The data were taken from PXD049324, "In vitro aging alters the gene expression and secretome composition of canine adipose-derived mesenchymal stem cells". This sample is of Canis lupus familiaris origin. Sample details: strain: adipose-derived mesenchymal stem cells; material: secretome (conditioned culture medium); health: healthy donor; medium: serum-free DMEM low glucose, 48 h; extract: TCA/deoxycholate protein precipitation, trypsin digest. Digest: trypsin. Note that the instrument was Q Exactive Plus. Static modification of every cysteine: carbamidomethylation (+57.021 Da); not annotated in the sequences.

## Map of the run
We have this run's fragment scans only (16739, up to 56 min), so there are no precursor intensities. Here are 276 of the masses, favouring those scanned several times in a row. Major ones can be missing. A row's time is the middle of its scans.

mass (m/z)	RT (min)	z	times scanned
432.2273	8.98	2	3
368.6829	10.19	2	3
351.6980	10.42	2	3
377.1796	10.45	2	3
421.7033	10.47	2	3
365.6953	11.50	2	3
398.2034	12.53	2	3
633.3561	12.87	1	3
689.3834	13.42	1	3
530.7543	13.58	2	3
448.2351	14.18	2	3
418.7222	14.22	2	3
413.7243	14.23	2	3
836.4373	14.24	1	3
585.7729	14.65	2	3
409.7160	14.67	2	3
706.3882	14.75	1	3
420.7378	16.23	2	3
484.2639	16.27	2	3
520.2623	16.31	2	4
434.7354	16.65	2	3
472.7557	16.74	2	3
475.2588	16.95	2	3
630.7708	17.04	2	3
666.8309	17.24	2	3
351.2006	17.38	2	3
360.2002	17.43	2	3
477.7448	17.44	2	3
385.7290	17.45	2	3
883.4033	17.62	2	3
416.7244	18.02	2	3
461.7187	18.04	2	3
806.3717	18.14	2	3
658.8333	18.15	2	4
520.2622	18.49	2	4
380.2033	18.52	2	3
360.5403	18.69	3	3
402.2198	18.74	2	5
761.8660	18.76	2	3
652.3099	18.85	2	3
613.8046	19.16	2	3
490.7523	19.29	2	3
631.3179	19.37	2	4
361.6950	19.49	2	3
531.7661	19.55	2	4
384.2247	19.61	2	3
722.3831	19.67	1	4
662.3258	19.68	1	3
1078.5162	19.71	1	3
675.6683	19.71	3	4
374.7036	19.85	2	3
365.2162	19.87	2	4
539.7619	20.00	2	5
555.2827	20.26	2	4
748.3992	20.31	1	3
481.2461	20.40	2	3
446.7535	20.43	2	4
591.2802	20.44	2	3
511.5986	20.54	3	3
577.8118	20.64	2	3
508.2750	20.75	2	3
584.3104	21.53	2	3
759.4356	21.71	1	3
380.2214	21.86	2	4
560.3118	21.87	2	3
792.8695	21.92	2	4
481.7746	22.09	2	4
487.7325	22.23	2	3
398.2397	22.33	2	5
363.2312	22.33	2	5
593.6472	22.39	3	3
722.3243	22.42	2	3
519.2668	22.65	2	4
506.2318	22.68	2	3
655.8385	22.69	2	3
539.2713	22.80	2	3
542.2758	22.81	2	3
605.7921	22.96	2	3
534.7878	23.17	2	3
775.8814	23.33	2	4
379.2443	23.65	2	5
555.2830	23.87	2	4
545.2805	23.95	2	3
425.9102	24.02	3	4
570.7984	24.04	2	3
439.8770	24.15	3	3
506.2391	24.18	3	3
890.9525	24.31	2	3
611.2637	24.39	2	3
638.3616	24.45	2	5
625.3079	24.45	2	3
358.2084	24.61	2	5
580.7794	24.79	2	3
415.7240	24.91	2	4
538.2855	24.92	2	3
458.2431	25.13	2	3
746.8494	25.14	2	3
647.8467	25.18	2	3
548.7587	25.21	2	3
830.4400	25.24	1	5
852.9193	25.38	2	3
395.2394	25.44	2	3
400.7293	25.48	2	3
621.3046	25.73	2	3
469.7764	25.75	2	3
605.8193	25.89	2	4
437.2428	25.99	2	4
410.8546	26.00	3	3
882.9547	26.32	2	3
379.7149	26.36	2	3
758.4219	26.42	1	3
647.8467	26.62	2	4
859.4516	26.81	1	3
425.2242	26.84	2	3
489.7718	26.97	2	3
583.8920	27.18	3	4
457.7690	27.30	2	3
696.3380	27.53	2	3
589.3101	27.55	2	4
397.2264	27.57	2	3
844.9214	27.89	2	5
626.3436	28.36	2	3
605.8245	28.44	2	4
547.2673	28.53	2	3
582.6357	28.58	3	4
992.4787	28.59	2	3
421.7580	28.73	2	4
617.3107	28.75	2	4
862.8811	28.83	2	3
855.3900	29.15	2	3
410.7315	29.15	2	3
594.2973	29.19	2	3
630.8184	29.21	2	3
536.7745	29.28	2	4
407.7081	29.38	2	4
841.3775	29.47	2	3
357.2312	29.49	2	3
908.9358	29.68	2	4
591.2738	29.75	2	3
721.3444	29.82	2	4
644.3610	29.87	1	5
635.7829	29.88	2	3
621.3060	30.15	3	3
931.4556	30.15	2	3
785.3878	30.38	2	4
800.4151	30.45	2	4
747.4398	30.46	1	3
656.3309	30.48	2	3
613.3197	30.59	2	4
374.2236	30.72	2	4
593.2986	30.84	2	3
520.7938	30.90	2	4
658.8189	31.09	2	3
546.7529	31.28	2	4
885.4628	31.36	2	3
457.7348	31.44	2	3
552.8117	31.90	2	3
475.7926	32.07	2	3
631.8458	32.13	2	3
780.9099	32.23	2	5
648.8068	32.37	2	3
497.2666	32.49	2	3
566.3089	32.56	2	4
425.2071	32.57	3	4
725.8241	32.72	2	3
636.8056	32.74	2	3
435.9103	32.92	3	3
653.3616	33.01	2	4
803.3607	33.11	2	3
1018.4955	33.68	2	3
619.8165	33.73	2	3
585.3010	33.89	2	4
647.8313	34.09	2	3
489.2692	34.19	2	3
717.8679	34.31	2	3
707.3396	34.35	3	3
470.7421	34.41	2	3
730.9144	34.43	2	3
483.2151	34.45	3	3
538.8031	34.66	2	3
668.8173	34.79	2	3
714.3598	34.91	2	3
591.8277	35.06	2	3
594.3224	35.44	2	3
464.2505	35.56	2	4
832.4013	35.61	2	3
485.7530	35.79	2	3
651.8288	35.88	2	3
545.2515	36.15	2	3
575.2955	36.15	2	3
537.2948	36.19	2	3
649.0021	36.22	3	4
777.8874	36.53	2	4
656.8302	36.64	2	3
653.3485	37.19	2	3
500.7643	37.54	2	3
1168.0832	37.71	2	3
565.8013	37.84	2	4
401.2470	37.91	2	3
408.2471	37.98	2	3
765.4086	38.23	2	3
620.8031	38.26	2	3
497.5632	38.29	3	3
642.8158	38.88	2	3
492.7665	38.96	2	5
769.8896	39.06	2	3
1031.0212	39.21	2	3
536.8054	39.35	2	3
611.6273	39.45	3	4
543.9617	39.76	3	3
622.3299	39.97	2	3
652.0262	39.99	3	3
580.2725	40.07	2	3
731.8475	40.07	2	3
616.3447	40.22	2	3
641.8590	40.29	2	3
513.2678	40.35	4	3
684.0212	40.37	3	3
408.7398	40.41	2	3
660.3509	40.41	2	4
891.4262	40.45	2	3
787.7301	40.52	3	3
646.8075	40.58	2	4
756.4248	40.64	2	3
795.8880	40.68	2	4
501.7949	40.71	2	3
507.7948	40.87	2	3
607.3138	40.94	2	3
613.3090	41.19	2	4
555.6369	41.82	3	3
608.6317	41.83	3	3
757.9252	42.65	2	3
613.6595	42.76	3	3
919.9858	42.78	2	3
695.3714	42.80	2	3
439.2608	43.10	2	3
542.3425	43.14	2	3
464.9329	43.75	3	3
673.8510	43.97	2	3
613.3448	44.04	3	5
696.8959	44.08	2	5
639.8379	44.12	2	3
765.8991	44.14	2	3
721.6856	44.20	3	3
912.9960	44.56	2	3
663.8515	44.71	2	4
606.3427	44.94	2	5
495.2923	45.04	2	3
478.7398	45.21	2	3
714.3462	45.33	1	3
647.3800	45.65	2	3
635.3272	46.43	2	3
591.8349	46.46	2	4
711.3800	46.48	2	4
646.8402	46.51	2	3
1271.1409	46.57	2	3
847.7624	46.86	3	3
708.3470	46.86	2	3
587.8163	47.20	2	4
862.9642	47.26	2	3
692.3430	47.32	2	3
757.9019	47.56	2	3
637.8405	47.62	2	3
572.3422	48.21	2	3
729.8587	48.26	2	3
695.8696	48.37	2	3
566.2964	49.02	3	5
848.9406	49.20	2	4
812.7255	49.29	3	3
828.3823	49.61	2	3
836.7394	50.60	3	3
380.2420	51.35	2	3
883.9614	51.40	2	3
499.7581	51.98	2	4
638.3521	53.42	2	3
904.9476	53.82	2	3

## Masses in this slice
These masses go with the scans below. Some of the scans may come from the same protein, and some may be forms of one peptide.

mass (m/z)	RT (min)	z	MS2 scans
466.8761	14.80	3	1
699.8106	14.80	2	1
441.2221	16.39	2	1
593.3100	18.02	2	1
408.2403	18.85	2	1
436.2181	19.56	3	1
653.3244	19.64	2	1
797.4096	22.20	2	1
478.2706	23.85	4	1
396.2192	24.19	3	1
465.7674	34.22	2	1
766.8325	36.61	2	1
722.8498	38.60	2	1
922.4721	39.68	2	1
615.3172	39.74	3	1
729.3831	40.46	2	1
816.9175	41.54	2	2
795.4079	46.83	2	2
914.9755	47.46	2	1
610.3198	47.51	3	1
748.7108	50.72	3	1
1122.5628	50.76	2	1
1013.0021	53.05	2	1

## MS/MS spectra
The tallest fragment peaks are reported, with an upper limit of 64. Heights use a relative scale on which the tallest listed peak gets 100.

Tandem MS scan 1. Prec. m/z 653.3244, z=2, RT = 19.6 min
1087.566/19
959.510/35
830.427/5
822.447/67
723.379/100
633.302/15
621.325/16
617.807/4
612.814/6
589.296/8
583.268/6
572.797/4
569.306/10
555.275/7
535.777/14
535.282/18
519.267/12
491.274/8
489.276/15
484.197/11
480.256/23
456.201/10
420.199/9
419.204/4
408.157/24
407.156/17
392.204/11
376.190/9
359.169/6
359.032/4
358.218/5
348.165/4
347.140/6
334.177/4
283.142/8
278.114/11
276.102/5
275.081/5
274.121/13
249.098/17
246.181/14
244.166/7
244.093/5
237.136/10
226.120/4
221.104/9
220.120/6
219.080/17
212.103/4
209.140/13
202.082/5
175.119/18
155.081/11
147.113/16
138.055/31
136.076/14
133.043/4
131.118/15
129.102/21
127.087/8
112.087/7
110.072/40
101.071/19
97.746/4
Likeliest peptide: AM[Oxidation]QHVAYLNSR
Estimated confidence: near certain
Not ruled out: none in contention
Protein: Calsyntenin-1 (LOC479600, A0A8P0NN98)
Assignments:
723.379 y6
822.447 y7
110.072 H immonium
959.510 y8
480.256 y8^2
101.071 Q immonium
1087.566 y9
535.282 y9-H2O^2
175.119 y1
219.080 b2
621.325 prec-CH4SO^2
489.276 y4
136.076 Y immonium
535.777 y9-NH3^2
209.140 internal HV-CO
519.267 b5-CH4SO
155.081 b2-CH4SO
484.197 b4
456.201 a4
237.136 internal HV
420.199 b4-CH4SO
376.190 y3
283.142 b3-CH4SO
555.275 a5
112.087 R-NH3 immonium
583.268 b5
347.140 b3
359.169 y3-NH3
276.102 internal M[Oxidation]Q
202.082 internal NS
617.807 y10^2
334.177 internal VAY

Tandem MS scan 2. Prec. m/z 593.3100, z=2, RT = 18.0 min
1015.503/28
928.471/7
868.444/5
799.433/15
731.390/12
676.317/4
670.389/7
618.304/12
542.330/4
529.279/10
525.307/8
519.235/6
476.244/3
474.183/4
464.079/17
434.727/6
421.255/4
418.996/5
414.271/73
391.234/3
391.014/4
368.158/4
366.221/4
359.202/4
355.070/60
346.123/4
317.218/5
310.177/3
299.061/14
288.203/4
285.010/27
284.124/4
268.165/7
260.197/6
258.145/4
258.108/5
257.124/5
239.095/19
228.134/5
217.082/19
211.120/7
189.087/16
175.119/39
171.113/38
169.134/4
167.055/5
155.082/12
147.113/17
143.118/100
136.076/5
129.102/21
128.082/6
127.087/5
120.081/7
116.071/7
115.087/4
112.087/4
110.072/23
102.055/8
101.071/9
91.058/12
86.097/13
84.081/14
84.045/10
Likeliest peptide: AVSEEQQPGLK
Estimated confidence: near certain
Not ruled out: none in contention
Protein: ATP-binding cassette sub-family F member 1 (ABCF1, A0A8I3N7G8)
Assignments:
143.118 a2
414.271 y4
171.113 b2
1015.503 y9
129.102 y1-H2O
147.113 y1
799.433 y7
84.081 K-NH3 immonium
86.097 L/I immonium
84.045 E-H2O immonium
101.071 Q immonium
525.307 y5-NH3
102.055 E immonium
928.471 y8
670.389 y6
268.165 internal PGL
260.197 y2
317.218 y3
474.183 internal SEEQ
258.145 b3
346.123 internal SEE
542.330 y5

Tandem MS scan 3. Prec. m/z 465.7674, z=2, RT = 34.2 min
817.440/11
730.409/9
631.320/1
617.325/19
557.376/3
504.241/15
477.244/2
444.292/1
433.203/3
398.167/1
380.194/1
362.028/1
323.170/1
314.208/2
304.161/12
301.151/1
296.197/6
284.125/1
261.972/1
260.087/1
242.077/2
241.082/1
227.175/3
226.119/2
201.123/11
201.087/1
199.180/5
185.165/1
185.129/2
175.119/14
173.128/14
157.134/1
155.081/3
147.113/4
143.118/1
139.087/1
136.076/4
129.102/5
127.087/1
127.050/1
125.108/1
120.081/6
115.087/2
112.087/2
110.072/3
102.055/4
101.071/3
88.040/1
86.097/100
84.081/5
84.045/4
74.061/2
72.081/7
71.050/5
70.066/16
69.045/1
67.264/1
Likeliest peptide: LSILAEER
Estimated confidence: near certain
Not ruled out: none in contention
Protein: Spectrin alpha chain, non-erythrocytic 1 (SPTAN1, A0A8I3Q1F4)
Assignments:
86.097 L/I immonium
617.325 y5
504.241 y4
173.128 a2
175.119 y1
304.161 y2
201.123 b2
817.440 y7
730.409 y6
296.197 b3-H2O
199.180 internal IL-CO
84.045 E-H2O immonium
102.055 E immonium
227.175 internal IL
433.203 y3
112.087 R-NH3 immonium
185.129 internal LA
314.208 b3
157.134 internal LA-CO
201.087 internal AE

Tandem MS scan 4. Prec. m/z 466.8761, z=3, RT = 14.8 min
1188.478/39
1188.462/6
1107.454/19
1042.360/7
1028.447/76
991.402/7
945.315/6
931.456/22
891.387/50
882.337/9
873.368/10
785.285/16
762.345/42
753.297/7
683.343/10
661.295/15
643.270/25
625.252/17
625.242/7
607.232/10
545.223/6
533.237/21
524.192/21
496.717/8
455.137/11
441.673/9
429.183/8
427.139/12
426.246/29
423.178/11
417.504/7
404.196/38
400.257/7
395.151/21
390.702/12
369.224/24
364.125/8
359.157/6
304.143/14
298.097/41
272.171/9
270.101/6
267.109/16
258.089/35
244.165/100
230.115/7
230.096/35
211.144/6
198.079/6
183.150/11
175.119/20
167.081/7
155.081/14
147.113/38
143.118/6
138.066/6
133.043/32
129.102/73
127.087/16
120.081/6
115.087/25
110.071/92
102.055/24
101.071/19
Likeliest peptide: LPCHETQECPK
Estimated confidence: near certain
Not ruled out: none in contention
Protein: Fibulin-1 (FBLN1, A0A8C0S2L7)
Assignments:
244.165 y2
110.071 H immonium
1028.447 y8
129.102 y1-H2O
891.387 y7
762.345 y6
298.097 internal CH
1188.478 y9
147.113 y1
404.196 y3
258.089 internal PC
230.096 internal PC-CO
133.043 C(cam) immonium
643.270 y10^2
102.055 E immonium
533.237 y4
395.151 internal PCH
524.192 internal PCHE
101.071 Q immonium
267.109 internal HE
661.295 y5
427.139 internal CHE
183.150 a2
429.183 y10^3
230.115 internal TQ
753.297 internal PCHETQ
625.242 internal PCHET
359.157 internal ETQ
211.144 b2
270.101 internal CH-CO

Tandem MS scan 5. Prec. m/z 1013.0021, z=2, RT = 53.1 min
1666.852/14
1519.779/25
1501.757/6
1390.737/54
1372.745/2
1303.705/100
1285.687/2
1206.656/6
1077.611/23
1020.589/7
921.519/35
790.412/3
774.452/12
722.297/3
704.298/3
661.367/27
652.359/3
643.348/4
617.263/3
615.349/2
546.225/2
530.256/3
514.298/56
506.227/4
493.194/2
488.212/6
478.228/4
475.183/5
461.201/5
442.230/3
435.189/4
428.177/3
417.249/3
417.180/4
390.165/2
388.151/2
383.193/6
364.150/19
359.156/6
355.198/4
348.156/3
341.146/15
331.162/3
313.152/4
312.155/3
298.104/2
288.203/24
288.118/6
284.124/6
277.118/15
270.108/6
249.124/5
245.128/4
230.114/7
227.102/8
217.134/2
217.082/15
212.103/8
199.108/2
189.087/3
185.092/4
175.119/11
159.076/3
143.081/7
Likeliest peptide: AASEFESPEGVFLFPELR
Estimated confidence: near certain
Not ruled out: none in contention
Protein: Calsyntenin-1 (LOC479600, A0A8P0NN98)
Assignments:
1303.705 y11
514.298 y4
1390.737 y12
921.519 y7
661.367 y5
1519.779 y13
288.203 y2
1077.611 y9
364.150 internal SEF
217.082 internal SE
341.146 b4-H2O
277.118 internal EF
1666.852 y14
774.452 y6
175.119 y1
227.102 internal PE
212.103 b3-H2O
230.114 b3
143.081 b2
1020.589 y8
359.156 b4
1501.757 y13-H2O
1206.656 y10
270.108 internal ASE-H2O
383.193 internal PEGV
488.212 b5-H2O
284.124 internal PEG
288.118 internal ASE
461.201 internal FESP
249.124 internal EF-CO
478.228 a5
643.348 internal PEGVFL
245.128 internal FP
185.092 internal SP
506.227 b5
435.189 internal ASEF
617.263 b6-H2O
331.162 a4
652.359 y11^2
722.297 b7
189.087 internal SE-CO
417.249 y3
159.076 internal AS
199.108 internal PE-CO
1285.687 y11-H2O
493.194 internal SEFE
217.134 internal FP-CO

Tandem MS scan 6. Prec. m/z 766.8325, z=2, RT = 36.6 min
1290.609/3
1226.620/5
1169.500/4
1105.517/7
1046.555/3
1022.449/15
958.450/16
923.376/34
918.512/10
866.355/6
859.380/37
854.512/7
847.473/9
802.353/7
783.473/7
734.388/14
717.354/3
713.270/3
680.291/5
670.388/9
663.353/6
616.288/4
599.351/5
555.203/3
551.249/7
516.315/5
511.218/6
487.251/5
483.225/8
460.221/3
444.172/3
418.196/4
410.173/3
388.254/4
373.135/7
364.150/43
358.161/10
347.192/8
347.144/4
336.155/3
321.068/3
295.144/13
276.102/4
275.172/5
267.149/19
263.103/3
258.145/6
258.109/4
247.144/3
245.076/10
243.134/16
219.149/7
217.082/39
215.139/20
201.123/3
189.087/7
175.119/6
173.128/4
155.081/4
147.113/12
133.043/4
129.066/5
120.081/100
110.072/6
Likeliest peptide: TDFFVGGEEGM[Oxidation]AEK
Estimated confidence: near certain
Not ruled out: none in contention
Protein: Nuclear migration protein nudC (NUDC, A0A8C0PXV1)
Assignments:
120.081 F immonium
364.150 b3
217.082 b2
859.380 y9-CH4SO
923.376 y9
267.149 internal FF-CO
958.450 y10-CH4SO
1022.449 y10
295.144 internal FF
147.113 y1
483.225 a4
347.192 y3
551.249 y5
219.149 internal FV-CO
802.353 y8-CH4SO
373.135 internal GGEE
189.087 a2
1105.517 y11-CH4SO
258.145 y2-H2O
866.355 y8
511.218 b4
680.291 y6
487.251 y5-CH4SO
276.102 internal GM[Oxidation]A
263.103 internal DF
336.155 a3
247.144 internal FV
410.173 internal DFF
Likely interfering peptide: IEDEQALAM[Oxidation]QLQK/2 at m/z 766.88, with b2 243.134, y2 275.172, b3 358.161, y3 388.254, y4 516.315, y5 663.353, y6 734.388, y7 847.473, y8 918.512

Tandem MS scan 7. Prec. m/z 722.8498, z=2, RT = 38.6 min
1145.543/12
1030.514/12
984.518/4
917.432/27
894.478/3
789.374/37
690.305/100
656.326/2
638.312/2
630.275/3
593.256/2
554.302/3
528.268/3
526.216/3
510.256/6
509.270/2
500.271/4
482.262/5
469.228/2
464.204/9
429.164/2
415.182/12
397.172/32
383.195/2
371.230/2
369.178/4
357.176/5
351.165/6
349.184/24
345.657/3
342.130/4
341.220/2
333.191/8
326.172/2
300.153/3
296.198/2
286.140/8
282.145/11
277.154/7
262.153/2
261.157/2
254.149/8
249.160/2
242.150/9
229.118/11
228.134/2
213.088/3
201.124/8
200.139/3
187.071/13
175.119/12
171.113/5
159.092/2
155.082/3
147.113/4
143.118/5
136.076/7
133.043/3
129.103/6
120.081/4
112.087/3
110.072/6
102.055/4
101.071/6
Likeliest peptide: EGLDLQVPEDSSR
Estimated confidence: near certain
Not ruled out: none in contention
Protein: Calsyntenin-1 (LOC479600, A0A8P0NN98)
Assignments:
690.305 y6
789.374 y7
397.172 b4-H2O
917.432 y8
349.184 y3
187.071 b2
1030.514 y9
175.119 y1
415.182 b4
1145.543 y10
282.145 b3-H2O
229.118 internal LD
242.150 internal LQ
464.204 y4
201.124 internal LD-CO
286.140 internal GLD
510.256 b5-H2O
101.071 Q immonium
143.118 internal GL-CO
357.176 internal DLQ
171.113 internal GL
500.271 a5
342.130 internal PED
102.055 a1
200.139 internal QV-CO
300.153 b3
528.268 b5
345.657 y6^2
112.087 R-NH3 immonium
228.134 internal QV
593.256 y5
262.153 y2
429.164 internal PEDS
638.312 b6-H2O
656.326 b6
326.172 internal VPE
341.220 internal LQV

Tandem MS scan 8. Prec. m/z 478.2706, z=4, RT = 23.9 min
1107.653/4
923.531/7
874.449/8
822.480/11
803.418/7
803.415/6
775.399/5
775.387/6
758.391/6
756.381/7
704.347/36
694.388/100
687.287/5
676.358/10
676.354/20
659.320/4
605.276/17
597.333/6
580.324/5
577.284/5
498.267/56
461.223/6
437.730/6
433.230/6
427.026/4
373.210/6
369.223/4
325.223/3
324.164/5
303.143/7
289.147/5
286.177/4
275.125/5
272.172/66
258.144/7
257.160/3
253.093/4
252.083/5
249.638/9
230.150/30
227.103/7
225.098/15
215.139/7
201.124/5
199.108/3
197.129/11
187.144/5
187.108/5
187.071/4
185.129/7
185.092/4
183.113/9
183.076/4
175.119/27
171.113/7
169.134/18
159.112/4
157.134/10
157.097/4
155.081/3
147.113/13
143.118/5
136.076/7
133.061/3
Likeliest peptide: VSHHSGVVALTKPVPEPR
Estimated confidence: near certain
Not ruled out: none in contention
Protein: Fibulin-1 (FBLN1, A0A8C0S2L7)
Assignments:
694.388 y6
272.172 y2
498.267 y4
704.347 b7
230.150 internal TK
175.119 y1
676.354 a7
169.134 internal PV-CO
605.276 b6
225.098 internal SH
822.480 y7
197.129 internal PV
157.134 internal AL-CO
249.638 y4^2
874.449 b9
923.531 y8
185.129 internal AL
171.113 internal VA
303.143 b6^2
227.103 internal PE
215.139 internal LT
803.415 b8
437.730 b9^2
433.230 a4
597.333 y5
461.223 b4
143.118 internal VA-CO
324.164 b3
187.144 internal LT-CO
577.284 a6
275.125 internal HH
187.108 b2
157.097 internal GV
1107.653 y10
159.112 a2
286.177 internal ALT
199.108 internal PE-CO
325.223 internal KPV

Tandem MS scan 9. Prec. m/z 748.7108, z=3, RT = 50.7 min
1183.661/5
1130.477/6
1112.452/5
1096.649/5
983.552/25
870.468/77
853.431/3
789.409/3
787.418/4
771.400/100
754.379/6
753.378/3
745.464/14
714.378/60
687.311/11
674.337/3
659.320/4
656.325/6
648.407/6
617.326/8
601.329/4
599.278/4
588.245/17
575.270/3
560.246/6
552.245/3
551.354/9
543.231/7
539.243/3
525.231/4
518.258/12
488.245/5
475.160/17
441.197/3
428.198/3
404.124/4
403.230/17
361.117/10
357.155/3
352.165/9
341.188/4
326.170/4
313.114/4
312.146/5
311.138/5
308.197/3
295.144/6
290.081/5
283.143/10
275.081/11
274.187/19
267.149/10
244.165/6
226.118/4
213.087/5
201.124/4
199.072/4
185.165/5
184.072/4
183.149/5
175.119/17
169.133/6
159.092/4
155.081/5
Likeliest peptide: GGCEAIVDTGTSLIVGPVDEVR
Estimated confidence: near certain
Not ruled out: none in contention
Protein: Cathepsin D (CTSD, Q4LAL9)
Assignments:
771.400 y7
870.468 y8
714.378 y6
983.552 y9
274.187 y2
403.230 y3
475.160 b5
175.119 y1
588.245 b6
518.258 y4
275.081 b3
687.311 b7
361.117 internal CEA
617.326 y5
1130.477 b12-H2O
754.379 y7-NH3
560.246 a6
155.081 internal GP
1183.661 y11
290.081 internal CE
404.124 b4
659.320 a7
201.124 internal SL
441.197 internal PVDE

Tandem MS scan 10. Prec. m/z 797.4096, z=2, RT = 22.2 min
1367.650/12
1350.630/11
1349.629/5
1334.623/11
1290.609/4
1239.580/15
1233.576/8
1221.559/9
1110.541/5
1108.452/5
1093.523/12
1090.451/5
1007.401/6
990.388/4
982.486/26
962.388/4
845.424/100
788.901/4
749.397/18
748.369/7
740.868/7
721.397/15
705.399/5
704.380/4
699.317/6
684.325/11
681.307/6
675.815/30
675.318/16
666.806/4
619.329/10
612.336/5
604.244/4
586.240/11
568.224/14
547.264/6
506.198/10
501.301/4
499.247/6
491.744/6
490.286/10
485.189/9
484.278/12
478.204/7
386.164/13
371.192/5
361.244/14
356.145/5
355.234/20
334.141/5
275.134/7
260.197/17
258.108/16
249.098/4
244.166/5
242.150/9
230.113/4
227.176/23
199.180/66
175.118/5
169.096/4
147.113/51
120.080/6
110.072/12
Likeliest peptide: LIQEQHPEEETIK
Estimated confidence: near certain
Not ruled out: none in contention
Protein: Spectrin alpha chain, non-erythrocytic 1 (SPTAN1, A0A8I3Q1F4)
Assignments:
845.424 y7
199.180 a2
147.113 y1
675.815 y11-NH3^2
982.486 y8
227.176 b2
355.234 b3
749.397 b6
260.197 y2
675.318 y11-H2O^2
258.108 internal QE
721.397 a6
1239.580 y10
361.244 y3
386.164 internal QEQ
484.278 b4
110.072 H immonium
1367.650 y11
1093.523 y9-NH3
1350.630 y11-NH3
1334.623 b11
586.240 internal PEEET
684.325 y11^2
619.329 y5
490.286 y4
242.150 internal IQ
485.189 internal PEEE
1233.576 b10
740.868 y12^2
748.369 y6
491.744 y8^2
699.317 internal PEEETI
547.264 y9-NH3^2
356.145 internal PEE
1110.541 y9
612.336 b5
1349.629 y11-H2O
371.192 internal IQE
788.901 prec-NH3^2
230.113 internal QE-CO

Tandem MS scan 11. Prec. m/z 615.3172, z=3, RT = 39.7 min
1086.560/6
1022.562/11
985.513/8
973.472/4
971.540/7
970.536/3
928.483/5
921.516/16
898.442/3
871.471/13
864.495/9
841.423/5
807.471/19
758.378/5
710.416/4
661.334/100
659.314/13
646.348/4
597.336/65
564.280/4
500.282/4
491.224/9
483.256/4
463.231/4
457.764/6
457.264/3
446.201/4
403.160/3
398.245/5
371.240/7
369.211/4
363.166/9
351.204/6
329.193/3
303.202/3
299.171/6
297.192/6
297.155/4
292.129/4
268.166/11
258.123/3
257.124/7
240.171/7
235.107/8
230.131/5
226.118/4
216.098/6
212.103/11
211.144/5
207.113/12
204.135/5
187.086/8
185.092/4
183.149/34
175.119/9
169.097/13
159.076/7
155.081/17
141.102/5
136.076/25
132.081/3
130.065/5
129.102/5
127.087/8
Likeliest peptide: YAQGAPAVTGGPIPEM[Oxidation]LR
Estimated confidence: near certain
Not ruled out: none in contention
Protein: Cathepsin D (CTSD, Q4LAL9)
Assignments:
661.334 y5
597.336 y5-CH4SO
136.076 Y immonium
807.471 y7-CH4SO
921.516 y9-CH4SO
871.471 y7
659.314 b7
207.113 a2
268.166 internal PAV
1022.562 y10-CH4SO
212.103 internal GGP
175.119 y1
363.166 b3
491.224 b5
864.495 y8-CH4SO
235.107 b2
985.513 y9
371.240 y3-CH4SO
257.124 internal AQG
1086.560 y10
216.098 internal TGG
841.423 b9-H2O
928.483 y8
758.378 b8
226.118 internal GAP
564.280 y4
297.155 internal GAPA
369.211 internal PAVT
973.472 b11
483.256 internal PAVTGG
500.282 y4-CH4SO
463.231 a5
710.416 y6-CH4SO
403.160 b4-NH3
898.442 b10-H2O

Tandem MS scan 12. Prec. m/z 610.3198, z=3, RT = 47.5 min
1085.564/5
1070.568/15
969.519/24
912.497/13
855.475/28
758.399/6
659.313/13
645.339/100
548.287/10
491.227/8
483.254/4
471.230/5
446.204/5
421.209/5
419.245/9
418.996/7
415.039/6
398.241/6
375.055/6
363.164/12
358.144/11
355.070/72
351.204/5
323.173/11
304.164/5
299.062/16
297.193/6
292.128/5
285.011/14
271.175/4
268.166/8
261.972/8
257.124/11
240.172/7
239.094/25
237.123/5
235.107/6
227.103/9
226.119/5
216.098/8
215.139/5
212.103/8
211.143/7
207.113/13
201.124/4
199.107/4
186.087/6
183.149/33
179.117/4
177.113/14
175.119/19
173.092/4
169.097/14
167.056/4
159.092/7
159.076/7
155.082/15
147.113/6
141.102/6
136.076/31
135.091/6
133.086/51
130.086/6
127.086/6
Likeliest peptide: YAQGAPAVTGGPIPEMLR isolated at M+1
Estimated confidence: near certain
Not ruled out: none in contention
Protein: Cathepsin D (CTSD, Q4LAL9)
Assignments:
645.339 y5
136.076 Y immonium
855.475 y7
969.519 y9
175.119 y1
1070.568 y10
207.113 a2
659.313 b7
912.497 y8
363.164 b3
257.124 internal AQG
323.173 y5^2
358.144 internal PEM
548.287 y4
419.245 y3
216.098 internal TGG
268.166 internal PAV
491.227 b5
212.103 internal GGP
235.107 b2
226.119 internal GAP
471.230 internal IPEM
271.175 y2-NH3
483.254 internal PAVTGG

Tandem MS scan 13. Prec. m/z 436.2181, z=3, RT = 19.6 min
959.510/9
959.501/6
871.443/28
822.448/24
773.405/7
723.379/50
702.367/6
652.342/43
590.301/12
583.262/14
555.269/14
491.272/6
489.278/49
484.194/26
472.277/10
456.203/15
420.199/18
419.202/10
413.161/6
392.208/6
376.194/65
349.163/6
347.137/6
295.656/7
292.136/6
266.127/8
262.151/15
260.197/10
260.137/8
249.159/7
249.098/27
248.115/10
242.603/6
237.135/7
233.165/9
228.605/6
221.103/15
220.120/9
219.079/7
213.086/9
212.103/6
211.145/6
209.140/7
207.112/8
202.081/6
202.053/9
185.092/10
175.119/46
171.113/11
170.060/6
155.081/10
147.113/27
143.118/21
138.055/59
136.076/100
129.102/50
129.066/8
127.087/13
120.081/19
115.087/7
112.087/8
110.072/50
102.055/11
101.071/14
Likeliest peptide: AM[Oxidation]QHVAYLNSR isolated at M+1
Estimated confidence: near certain
Not ruled out: none in contention
Protein: Calsyntenin-1 (LOC479600, A0A8P0NN98)
Assignments:
136.076 Y immonium
376.194 y3
110.072 H immonium
723.379 y6
489.278 y4
175.119 y1
652.342 y5
484.194 b4
822.448 y7
143.118 internal VA-CO
420.199 b4-CH4SO
262.151 y2
456.203 a4
101.071 Q immonium
583.262 b5
555.269 a5
590.301 b6-CH4SO
171.113 internal VA
155.081 b2-CH4SO
959.510 y8
112.087 R-NH3 immonium
266.127 internal QH
219.079 b2
209.140 internal HV-CO
237.135 internal HV
292.136 b5^2
202.081 internal NS
242.603 b4^2
347.137 b3
413.161 internal M[Oxidation]QH

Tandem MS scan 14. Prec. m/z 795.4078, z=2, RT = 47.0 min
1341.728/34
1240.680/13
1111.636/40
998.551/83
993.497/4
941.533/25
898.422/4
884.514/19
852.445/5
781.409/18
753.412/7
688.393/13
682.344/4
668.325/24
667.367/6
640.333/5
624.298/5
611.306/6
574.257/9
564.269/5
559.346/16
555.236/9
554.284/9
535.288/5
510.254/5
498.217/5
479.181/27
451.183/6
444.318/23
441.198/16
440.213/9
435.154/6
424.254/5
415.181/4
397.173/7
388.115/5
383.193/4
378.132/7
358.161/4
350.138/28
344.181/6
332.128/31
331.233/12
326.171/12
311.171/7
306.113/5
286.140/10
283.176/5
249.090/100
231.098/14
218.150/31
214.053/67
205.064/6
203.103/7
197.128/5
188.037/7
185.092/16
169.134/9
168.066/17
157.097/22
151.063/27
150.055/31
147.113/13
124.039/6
Likeliest peptide: TM[Oxidation]TELGGPVEDLIAK
Estimated confidence: near certain
Not ruled out: none in contention
Protein: Cathepsin D (CTSD, Q4LAL9)
Assignments:
249.090 b2
998.551 y10
1111.636 y11
1341.728 y13
332.128 b3-H2O
218.150 y2
350.138 b3
479.181 b4
941.533 y9
444.318 y4
884.514 y8
559.346 y5
185.092 b2-CH4SO
441.198 internal PVED
231.098 internal TE
147.113 y1
688.393 y6
1240.680 y12
326.171 internal PVE
331.233 y3
286.140 b3-CH4SO
554.284 internal PVEDL
574.257 b5-H2O
169.134 internal PV-CO
203.103 internal TE-CO
311.171 internal GGPV
378.132 internal M[Oxidation]TE
667.367 internal PVEDLI
344.181 internal TEL
451.183 a4
197.128 internal PV
358.161 internal EDL
383.193 internal GPVE
415.181 b4-CH4SO

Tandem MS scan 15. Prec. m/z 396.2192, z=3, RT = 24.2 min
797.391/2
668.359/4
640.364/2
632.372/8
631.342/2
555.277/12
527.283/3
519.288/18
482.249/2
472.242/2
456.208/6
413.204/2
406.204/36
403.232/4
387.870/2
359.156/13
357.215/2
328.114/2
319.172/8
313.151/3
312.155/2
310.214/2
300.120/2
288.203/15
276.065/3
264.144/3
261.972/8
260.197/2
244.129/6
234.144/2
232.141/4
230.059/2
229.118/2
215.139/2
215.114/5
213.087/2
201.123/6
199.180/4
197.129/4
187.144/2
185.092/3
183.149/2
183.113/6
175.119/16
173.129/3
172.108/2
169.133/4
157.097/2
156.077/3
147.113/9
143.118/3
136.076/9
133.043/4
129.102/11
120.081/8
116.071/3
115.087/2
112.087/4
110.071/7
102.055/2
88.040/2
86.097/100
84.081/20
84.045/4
Likeliest peptide: KDDPVLLSSGR
Estimated confidence: near certain
Not ruled out: none in contention
Protein: Protein-L-isoaspartate(D-aspartate) O-methyltransferase (PCMT1, A0A8P0T900)
Assignments:
86.097 L/I immonium
406.204 y4
84.081 K-NH3 immonium
519.288 y5
175.119 y1
359.156 b3
555.277 b5
632.372 y6
319.172 y3
183.113 internal LS-H2O
456.208 b4
201.123 internal LS
244.129 b2
215.114 y2-NH3
668.359 b6
169.133 internal PV-CO
197.129 internal PV
112.087 R-NH3 immonium
232.141 y2
185.092 internal DP-CO
527.283 a5
173.129 internal LS-CO
213.087 internal DP
328.114 internal DDP
312.155 internal DPV
640.364 a6
357.215 y7-H2O^2
88.040 D immonium
310.214 internal PVL

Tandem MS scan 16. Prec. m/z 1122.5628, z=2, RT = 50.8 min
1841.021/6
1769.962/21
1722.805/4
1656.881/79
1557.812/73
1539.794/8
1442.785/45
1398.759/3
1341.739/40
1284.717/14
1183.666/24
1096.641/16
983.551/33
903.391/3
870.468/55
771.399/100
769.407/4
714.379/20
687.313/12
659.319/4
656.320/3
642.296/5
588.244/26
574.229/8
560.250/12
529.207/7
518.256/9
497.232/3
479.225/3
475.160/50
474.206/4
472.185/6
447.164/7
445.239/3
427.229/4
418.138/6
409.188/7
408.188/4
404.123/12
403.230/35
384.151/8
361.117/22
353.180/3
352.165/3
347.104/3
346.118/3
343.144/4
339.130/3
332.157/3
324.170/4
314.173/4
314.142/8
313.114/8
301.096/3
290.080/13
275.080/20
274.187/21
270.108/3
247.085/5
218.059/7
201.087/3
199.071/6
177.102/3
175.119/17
Same neutral mass as scan 9, at another charge and at about the same time. Shared peaks include scan 9's y2, y3, y4, y6, y7, y8, y9 and y11.
Likeliest peptide: GGCEAIVDTGTSLIVGPVDEVR
Estimated confidence: near certain
Not ruled out: none in contention
Protein: Cathepsin D (CTSD, Q4LAL9)
Assignments:
771.399 y7
1656.881 y16
1557.812 y15
870.468 y8
475.160 b5
1442.785 y14
1341.739 y13
403.230 y3
983.551 y9
588.244 b6
1183.666 y11
361.117 internal CEA
274.187 y2
1769.962 y17
714.379 y6
275.080 b3
175.119 y1
1096.641 y10
1284.717 y12
290.080 internal CE
560.250 a6
404.123 b4
687.313 b7
518.256 y4
1539.794 y15-H2O
447.164 a5
218.059 internal GC
418.138 internal GCEA
247.085 a3
659.319 a7
314.173 internal EAI
201.087 internal EA
347.104 internal GCE
903.391 b9

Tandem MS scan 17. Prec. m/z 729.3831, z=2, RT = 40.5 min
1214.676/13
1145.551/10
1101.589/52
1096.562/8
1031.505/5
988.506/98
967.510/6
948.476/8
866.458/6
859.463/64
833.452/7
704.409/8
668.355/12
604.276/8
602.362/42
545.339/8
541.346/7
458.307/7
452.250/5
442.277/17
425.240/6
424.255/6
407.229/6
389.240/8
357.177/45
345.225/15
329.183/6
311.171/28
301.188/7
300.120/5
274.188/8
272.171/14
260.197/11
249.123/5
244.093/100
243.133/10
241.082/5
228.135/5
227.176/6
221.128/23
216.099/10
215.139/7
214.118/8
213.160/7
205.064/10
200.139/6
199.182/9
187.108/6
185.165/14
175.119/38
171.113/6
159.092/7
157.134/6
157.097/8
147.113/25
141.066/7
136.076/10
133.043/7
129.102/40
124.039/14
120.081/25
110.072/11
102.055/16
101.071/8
Likeliest peptide: ENLLEEQGSIAVR
Estimated confidence: near certain
Not ruled out: none in contention
Protein: Spectrin alpha chain, non-erythrocytic 1 (SPTAN1, A0A8I3Q1F4)
Assignments:
244.093 b2
988.506 y9
859.463 y8
1101.589 y10
357.177 b3
602.362 y6
175.119 y1
102.055 a1
345.225 y3
1214.676 y11
216.099 a2
243.133 internal LE
199.182 internal LL-CO
545.339 y5
274.188 y2
101.071 Q immonium
215.139 internal LE-CO
458.307 y4
200.139 internal NL-CO
227.176 internal LL
171.113 internal AV
329.183 a3
452.250 b4-H2O
228.135 internal NL
Likely interfering peptide: TFNM[Oxidation]DEYVGLPR/2 at m/z 729.34, with b2 249.123, y2 272.171, y4 442.277, y5 541.346, y6 704.409, y7 833.452, y8 948.476

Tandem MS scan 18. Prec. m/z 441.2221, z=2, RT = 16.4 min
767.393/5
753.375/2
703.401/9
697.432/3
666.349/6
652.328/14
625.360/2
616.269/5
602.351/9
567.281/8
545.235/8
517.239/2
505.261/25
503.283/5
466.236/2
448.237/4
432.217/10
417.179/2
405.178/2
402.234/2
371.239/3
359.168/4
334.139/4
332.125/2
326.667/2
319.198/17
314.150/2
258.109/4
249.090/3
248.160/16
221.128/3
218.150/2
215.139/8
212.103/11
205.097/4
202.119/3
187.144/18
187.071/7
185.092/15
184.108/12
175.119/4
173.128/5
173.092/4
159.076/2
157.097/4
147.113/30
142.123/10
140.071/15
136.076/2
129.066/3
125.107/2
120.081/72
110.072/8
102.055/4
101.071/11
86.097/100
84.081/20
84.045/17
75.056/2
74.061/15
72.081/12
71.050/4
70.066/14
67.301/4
Likeliest peptide: QTFGEATK
Estimated confidence: near certain
Not ruled out: none in contention
Protein: Cathepsin D (CTSD, Q4LAL9)
Assignments:
120.081 F immonium
147.113 y1
505.261 y5
84.081 K-NH3 immonium
84.045 E-H2O immonium
319.198 y3
248.160 y2
74.061 T immonium
652.328 y6
212.103 b2-H2O
101.071 a1
432.217 prec-H2O^2
545.235 b5-H2O
616.269 b6-H2O
359.168 b3-H2O
334.139 internal FGE
258.109 internal GEA
102.055 E immonium
448.237 y4
202.119 a2
753.375 y7
405.178 internal FGEA
417.179 b4-NH3
326.667 y6^2

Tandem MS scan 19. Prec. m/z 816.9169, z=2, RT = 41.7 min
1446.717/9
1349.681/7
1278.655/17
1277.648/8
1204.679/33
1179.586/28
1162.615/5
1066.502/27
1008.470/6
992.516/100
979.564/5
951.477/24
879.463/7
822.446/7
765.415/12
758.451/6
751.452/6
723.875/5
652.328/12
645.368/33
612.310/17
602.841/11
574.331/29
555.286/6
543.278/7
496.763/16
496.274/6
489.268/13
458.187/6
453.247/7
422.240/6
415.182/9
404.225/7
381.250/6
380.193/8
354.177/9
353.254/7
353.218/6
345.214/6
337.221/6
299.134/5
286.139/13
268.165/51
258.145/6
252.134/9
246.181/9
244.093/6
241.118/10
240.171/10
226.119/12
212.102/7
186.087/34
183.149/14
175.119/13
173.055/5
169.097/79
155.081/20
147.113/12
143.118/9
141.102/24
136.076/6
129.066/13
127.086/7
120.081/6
Likeliest peptide: GQPAVIDGELYNEVK isolated at M+1
Estimated confidence: near certain
Not ruled out: none in contention
Protein: Nuclear migration protein nudC (NUDC, A0A8C0PXV1)
Assignments:
268.165 internal PAV
186.087 b2
1179.586 y10
1066.502 y9
951.477 y8
1278.655 y11
286.139 internal IDG
489.268 y4
652.328 y5
147.113 y1
765.415 y6
354.177 b4
415.182 internal IDGE
246.181 y2
1349.681 y12
453.247 b5
136.076 Y immonium
496.274 internal PAVID
381.250 internal PAVI
723.875 y13^2

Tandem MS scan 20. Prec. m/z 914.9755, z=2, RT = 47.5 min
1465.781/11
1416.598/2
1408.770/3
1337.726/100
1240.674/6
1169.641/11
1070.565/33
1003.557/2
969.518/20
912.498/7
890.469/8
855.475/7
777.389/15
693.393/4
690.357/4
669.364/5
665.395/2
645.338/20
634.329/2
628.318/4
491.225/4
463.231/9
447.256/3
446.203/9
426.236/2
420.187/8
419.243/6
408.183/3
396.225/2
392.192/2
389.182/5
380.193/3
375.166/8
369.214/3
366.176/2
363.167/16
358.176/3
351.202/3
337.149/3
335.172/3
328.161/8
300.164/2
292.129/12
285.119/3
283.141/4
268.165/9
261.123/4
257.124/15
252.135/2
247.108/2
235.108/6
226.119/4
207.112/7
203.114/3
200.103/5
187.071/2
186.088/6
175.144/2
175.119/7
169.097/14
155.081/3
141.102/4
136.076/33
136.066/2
Likeliest peptide: YAQGAPAVTGGPIPEMLR isolated at M+1
Estimated confidence: near certain
Not ruled out: none in contention
Protein: Cathepsin D (CTSD, Q4LAL9)
Assignments:
1337.726 y13
1070.565 y10
136.076 Y immonium
969.518 y9
645.338 y5
363.167 b3
257.124 internal AQG
169.097 internal AP
1169.641 y11
1465.781 y15
268.165 internal PAV
463.231 a5
328.161 internal AQGA
420.187 b4
175.119 y1
912.498 y8
207.112 a2
855.475 y7
186.088 internal QG
1240.674 y12
419.243 y3
235.108 b2
200.103 internal AQ
669.364 y13^2
491.225 b5
141.102 internal AP-CO
628.318 y5-NH3
226.119 internal GAP
1408.770 y14
369.214 internal PAVT
335.172 a3
155.081 internal GP
392.192 a4
426.236 internal PAVTG

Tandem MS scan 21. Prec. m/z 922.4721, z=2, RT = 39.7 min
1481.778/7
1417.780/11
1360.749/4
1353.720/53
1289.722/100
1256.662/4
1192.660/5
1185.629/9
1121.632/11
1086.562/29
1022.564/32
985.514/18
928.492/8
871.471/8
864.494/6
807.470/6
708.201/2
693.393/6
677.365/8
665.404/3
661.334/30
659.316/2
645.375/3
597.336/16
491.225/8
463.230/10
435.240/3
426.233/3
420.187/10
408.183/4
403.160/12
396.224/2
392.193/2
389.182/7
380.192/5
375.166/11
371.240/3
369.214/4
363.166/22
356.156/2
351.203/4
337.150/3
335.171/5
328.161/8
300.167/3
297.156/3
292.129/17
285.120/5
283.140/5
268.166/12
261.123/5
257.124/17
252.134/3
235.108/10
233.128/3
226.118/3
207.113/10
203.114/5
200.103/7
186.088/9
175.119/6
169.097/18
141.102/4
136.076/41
The same neutral mass as scan 11, at another charge and at about the same time. Shared peaks include that scan's b5, b7, y1, y5, y7, y8, y9 and y10.
Likeliest peptide: YAQGAPAVTGGPIPEM[Oxidation]LR
Estimated confidence: near certain
Not ruled out: none in contention
Protein: Cathepsin D (CTSD, Q4LAL9)
Assignments:
1289.722 y13-CH4SO
1353.720 y13
136.076 Y immonium
1022.564 y10-CH4SO
661.334 y5
1086.562 y10
363.166 b3
985.514 y9
169.097 internal AP
257.124 internal AQG
597.336 y5-CH4SO
403.160 b4-NH3
268.166 internal PAV
1417.780 y15-CH4SO
1121.632 y11-CH4SO
463.230 a5
207.113 a2
420.187 b4
235.108 b2
1185.629 y11
186.088 internal QG
871.471 y7
928.492 y8
491.225 b5
328.161 internal AQGA
677.365 y13^2
1481.778 y15
200.103 internal AQ
864.494 y8-CH4SO
807.470 y7-CH4SO
175.119 y1
335.171 a3
141.102 internal AP-CO
1256.662 y12
369.214 internal PAVT
426.233 internal PAVTG
435.240 y3
371.240 y3-CH4SO
226.118 internal GAP
297.156 internal GAPA
659.316 b7
392.193 a4

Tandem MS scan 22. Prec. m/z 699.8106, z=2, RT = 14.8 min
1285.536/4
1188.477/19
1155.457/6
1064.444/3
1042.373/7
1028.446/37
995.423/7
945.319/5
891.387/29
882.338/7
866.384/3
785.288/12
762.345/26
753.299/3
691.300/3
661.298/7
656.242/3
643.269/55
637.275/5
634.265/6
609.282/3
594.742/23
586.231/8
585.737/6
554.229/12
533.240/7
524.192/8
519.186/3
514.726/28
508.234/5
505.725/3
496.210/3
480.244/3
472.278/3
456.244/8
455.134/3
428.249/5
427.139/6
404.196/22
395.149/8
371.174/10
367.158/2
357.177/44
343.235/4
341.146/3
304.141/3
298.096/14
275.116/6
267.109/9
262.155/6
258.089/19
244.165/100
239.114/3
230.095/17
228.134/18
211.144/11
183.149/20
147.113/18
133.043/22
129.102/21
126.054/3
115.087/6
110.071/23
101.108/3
The same neutral mass as scan 4, at another charge and at about the same time. Recurring here: scan 4's y3, y4, y5, y6, y7, y8, y9 and y10^2.
Likeliest peptide: LPCHETQECPK
Estimated confidence: near certain
Not ruled out: none in contention
Protein: Fibulin-1 (FBLN1, A0A8C0S2L7)
Assignments:
244.165 y2
643.269 y10^2
1028.446 y8
891.387 y7
514.726 y8^2
762.345 y6
594.742 y9^2
110.071 H immonium
133.043 C(cam) immonium
404.196 y3
129.102 y1-H2O
183.149 a2
258.089 internal PC
1188.477 y9
147.113 y1
230.095 internal PC-CO
298.096 internal CH
211.144 b2
371.174 b3
267.109 internal HE
586.231 y9-NH3^2
524.192 internal PCHE
395.149 internal PCH
661.298 y5
533.240 y4
995.423 b8
634.265 y10-H2O^2
427.139 internal CHE
1155.457 b9
585.737 y9-H2O^2
637.275 b5
508.234 b4
1285.536 y10
519.186 internal TQEC
866.384 b7
753.299 internal PCHETQ
101.108 K immonium
691.300 prec-NH3^2
239.114 internal HE-CO
609.282 a5
505.725 y8-H2O^2

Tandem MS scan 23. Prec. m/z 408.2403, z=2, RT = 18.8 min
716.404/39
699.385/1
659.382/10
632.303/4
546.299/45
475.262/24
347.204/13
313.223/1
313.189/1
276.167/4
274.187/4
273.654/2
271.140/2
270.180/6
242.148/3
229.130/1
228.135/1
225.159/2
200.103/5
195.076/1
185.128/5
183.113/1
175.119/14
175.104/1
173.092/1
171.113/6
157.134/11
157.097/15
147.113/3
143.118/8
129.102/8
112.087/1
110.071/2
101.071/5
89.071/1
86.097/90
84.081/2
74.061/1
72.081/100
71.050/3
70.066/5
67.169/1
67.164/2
Likeliest peptide: VGLAQATR
Estimated confidence: near certain
Not ruled out: none in contention
Protein: Cathepsin D (CTSD, Q4LAL9)
Assignments:
72.081 V immonium
86.097 L/I immonium
546.299 y5
716.404 y7
475.262 y4
157.097 b2
175.119 y1
347.204 y3
157.134 internal LA-CO
659.382 y6
143.118 internal GL-CO
129.102 a2
270.180 b3
171.113 internal GL
185.128 internal LA
200.103 internal AQ
101.071 Q immonium
276.167 y2
242.148 internal GLA
271.140 internal AQA
273.654 y5^2
74.061 T immonium
229.130 y4-H2O^2
699.385 y7-NH3
313.189 internal LAQ
112.087 R-NH3 immonium
173.092 internal AT

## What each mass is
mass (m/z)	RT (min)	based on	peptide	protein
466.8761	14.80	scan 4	LPCHETQECPK	FBLN1
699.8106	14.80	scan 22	LPCHETQECPK	FBLN1
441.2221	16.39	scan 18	QTFGEATK	CTSD
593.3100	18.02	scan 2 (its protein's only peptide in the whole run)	AVSEEQQPGLK	ABCF1 (rests on one peptide)
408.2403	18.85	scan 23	VGLAQATR	CTSD
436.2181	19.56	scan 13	AM[Oxidation]QHVAYLNSR isolated at M+1	Calsyntenin-1 (A0A8P0NN98)
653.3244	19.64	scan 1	AM[Oxidation]QHVAYLNSR	Calsyntenin-1 (A0A8P0NN98)
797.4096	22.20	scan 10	LIQEQHPEEETIK	SPTAN1
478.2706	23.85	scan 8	VSHHSGVVALTKPVPEPR	FBLN1
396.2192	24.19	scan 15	KDDPVLLSSGR	PCMT1
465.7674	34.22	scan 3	LSILAEER	SPTAN1
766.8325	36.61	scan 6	TDFFVGGEEGM[Oxidation]AEK	NUDC
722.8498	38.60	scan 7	EGLDLQVPEDSSR	Calsyntenin-1 (A0A8P0NN98)
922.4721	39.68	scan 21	YAQGAPAVTGGPIPEM[Oxidation]LR	CTSD
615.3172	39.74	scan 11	YAQGAPAVTGGPIPEM[Oxidation]LR	CTSD
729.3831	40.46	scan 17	ENLLEEQGSIAVR	SPTAN1
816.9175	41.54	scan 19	GQPAVIDGELYNEVK isolated at M+1	NUDC
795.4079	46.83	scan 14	TM[Oxidation]TELGGPVEDLIAK	CTSD
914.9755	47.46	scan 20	YAQGAPAVTGGPIPEMLR isolated at M+1	CTSD
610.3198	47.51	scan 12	YAQGAPAVTGGPIPEMLR isolated at M+1	CTSD
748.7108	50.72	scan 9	GGCEAIVDTGTSLIVGPVDEVR	CTSD
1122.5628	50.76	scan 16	GGCEAIVDTGTSLIVGPVDEVR	CTSD
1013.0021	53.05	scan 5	AASEFESPEGVFLFPELR	Calsyntenin-1 (A0A8P0NN98)

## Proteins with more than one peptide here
- Scans 1, 5, 7 and 13: 3 peptides of Calsyntenin-1 (LOC479600, A0A8P0NN98). These scans cover residues 585-597, 623-633 and 688-705 of its 1034 residues.
- Scans 3, 10 and 17: 3 peptides of Spectrin alpha chain, non-erythrocytic 1 (SPTAN1, A0A8I3Q1F4). These scans cover residues 215-227, 442-449 and 1033-1045 of its 2498 residues.
- Scans 4, 8 and 22: 2 peptides of Fibulin-1 (FBLN1, A0A8C0S2L7). These scans cover residues 625-635 and 689-706 of its 737 residues.
- Scans 6 and 19: 2 peptides of Nuclear migration protein nudC (NUDC, A0A8C0PXV1). These scans cover residues 40-53 and 214-228 of its 332 residues.
- Scans 9, 11, 12, 14, 16, 18, 20, 21 and 23: 5 peptides of Cathepsin D (CTSD, Q4LAL9). These scans cover residues 35-49, 55-72, 175-182, 286-307 and 402-409 of its 410 residues.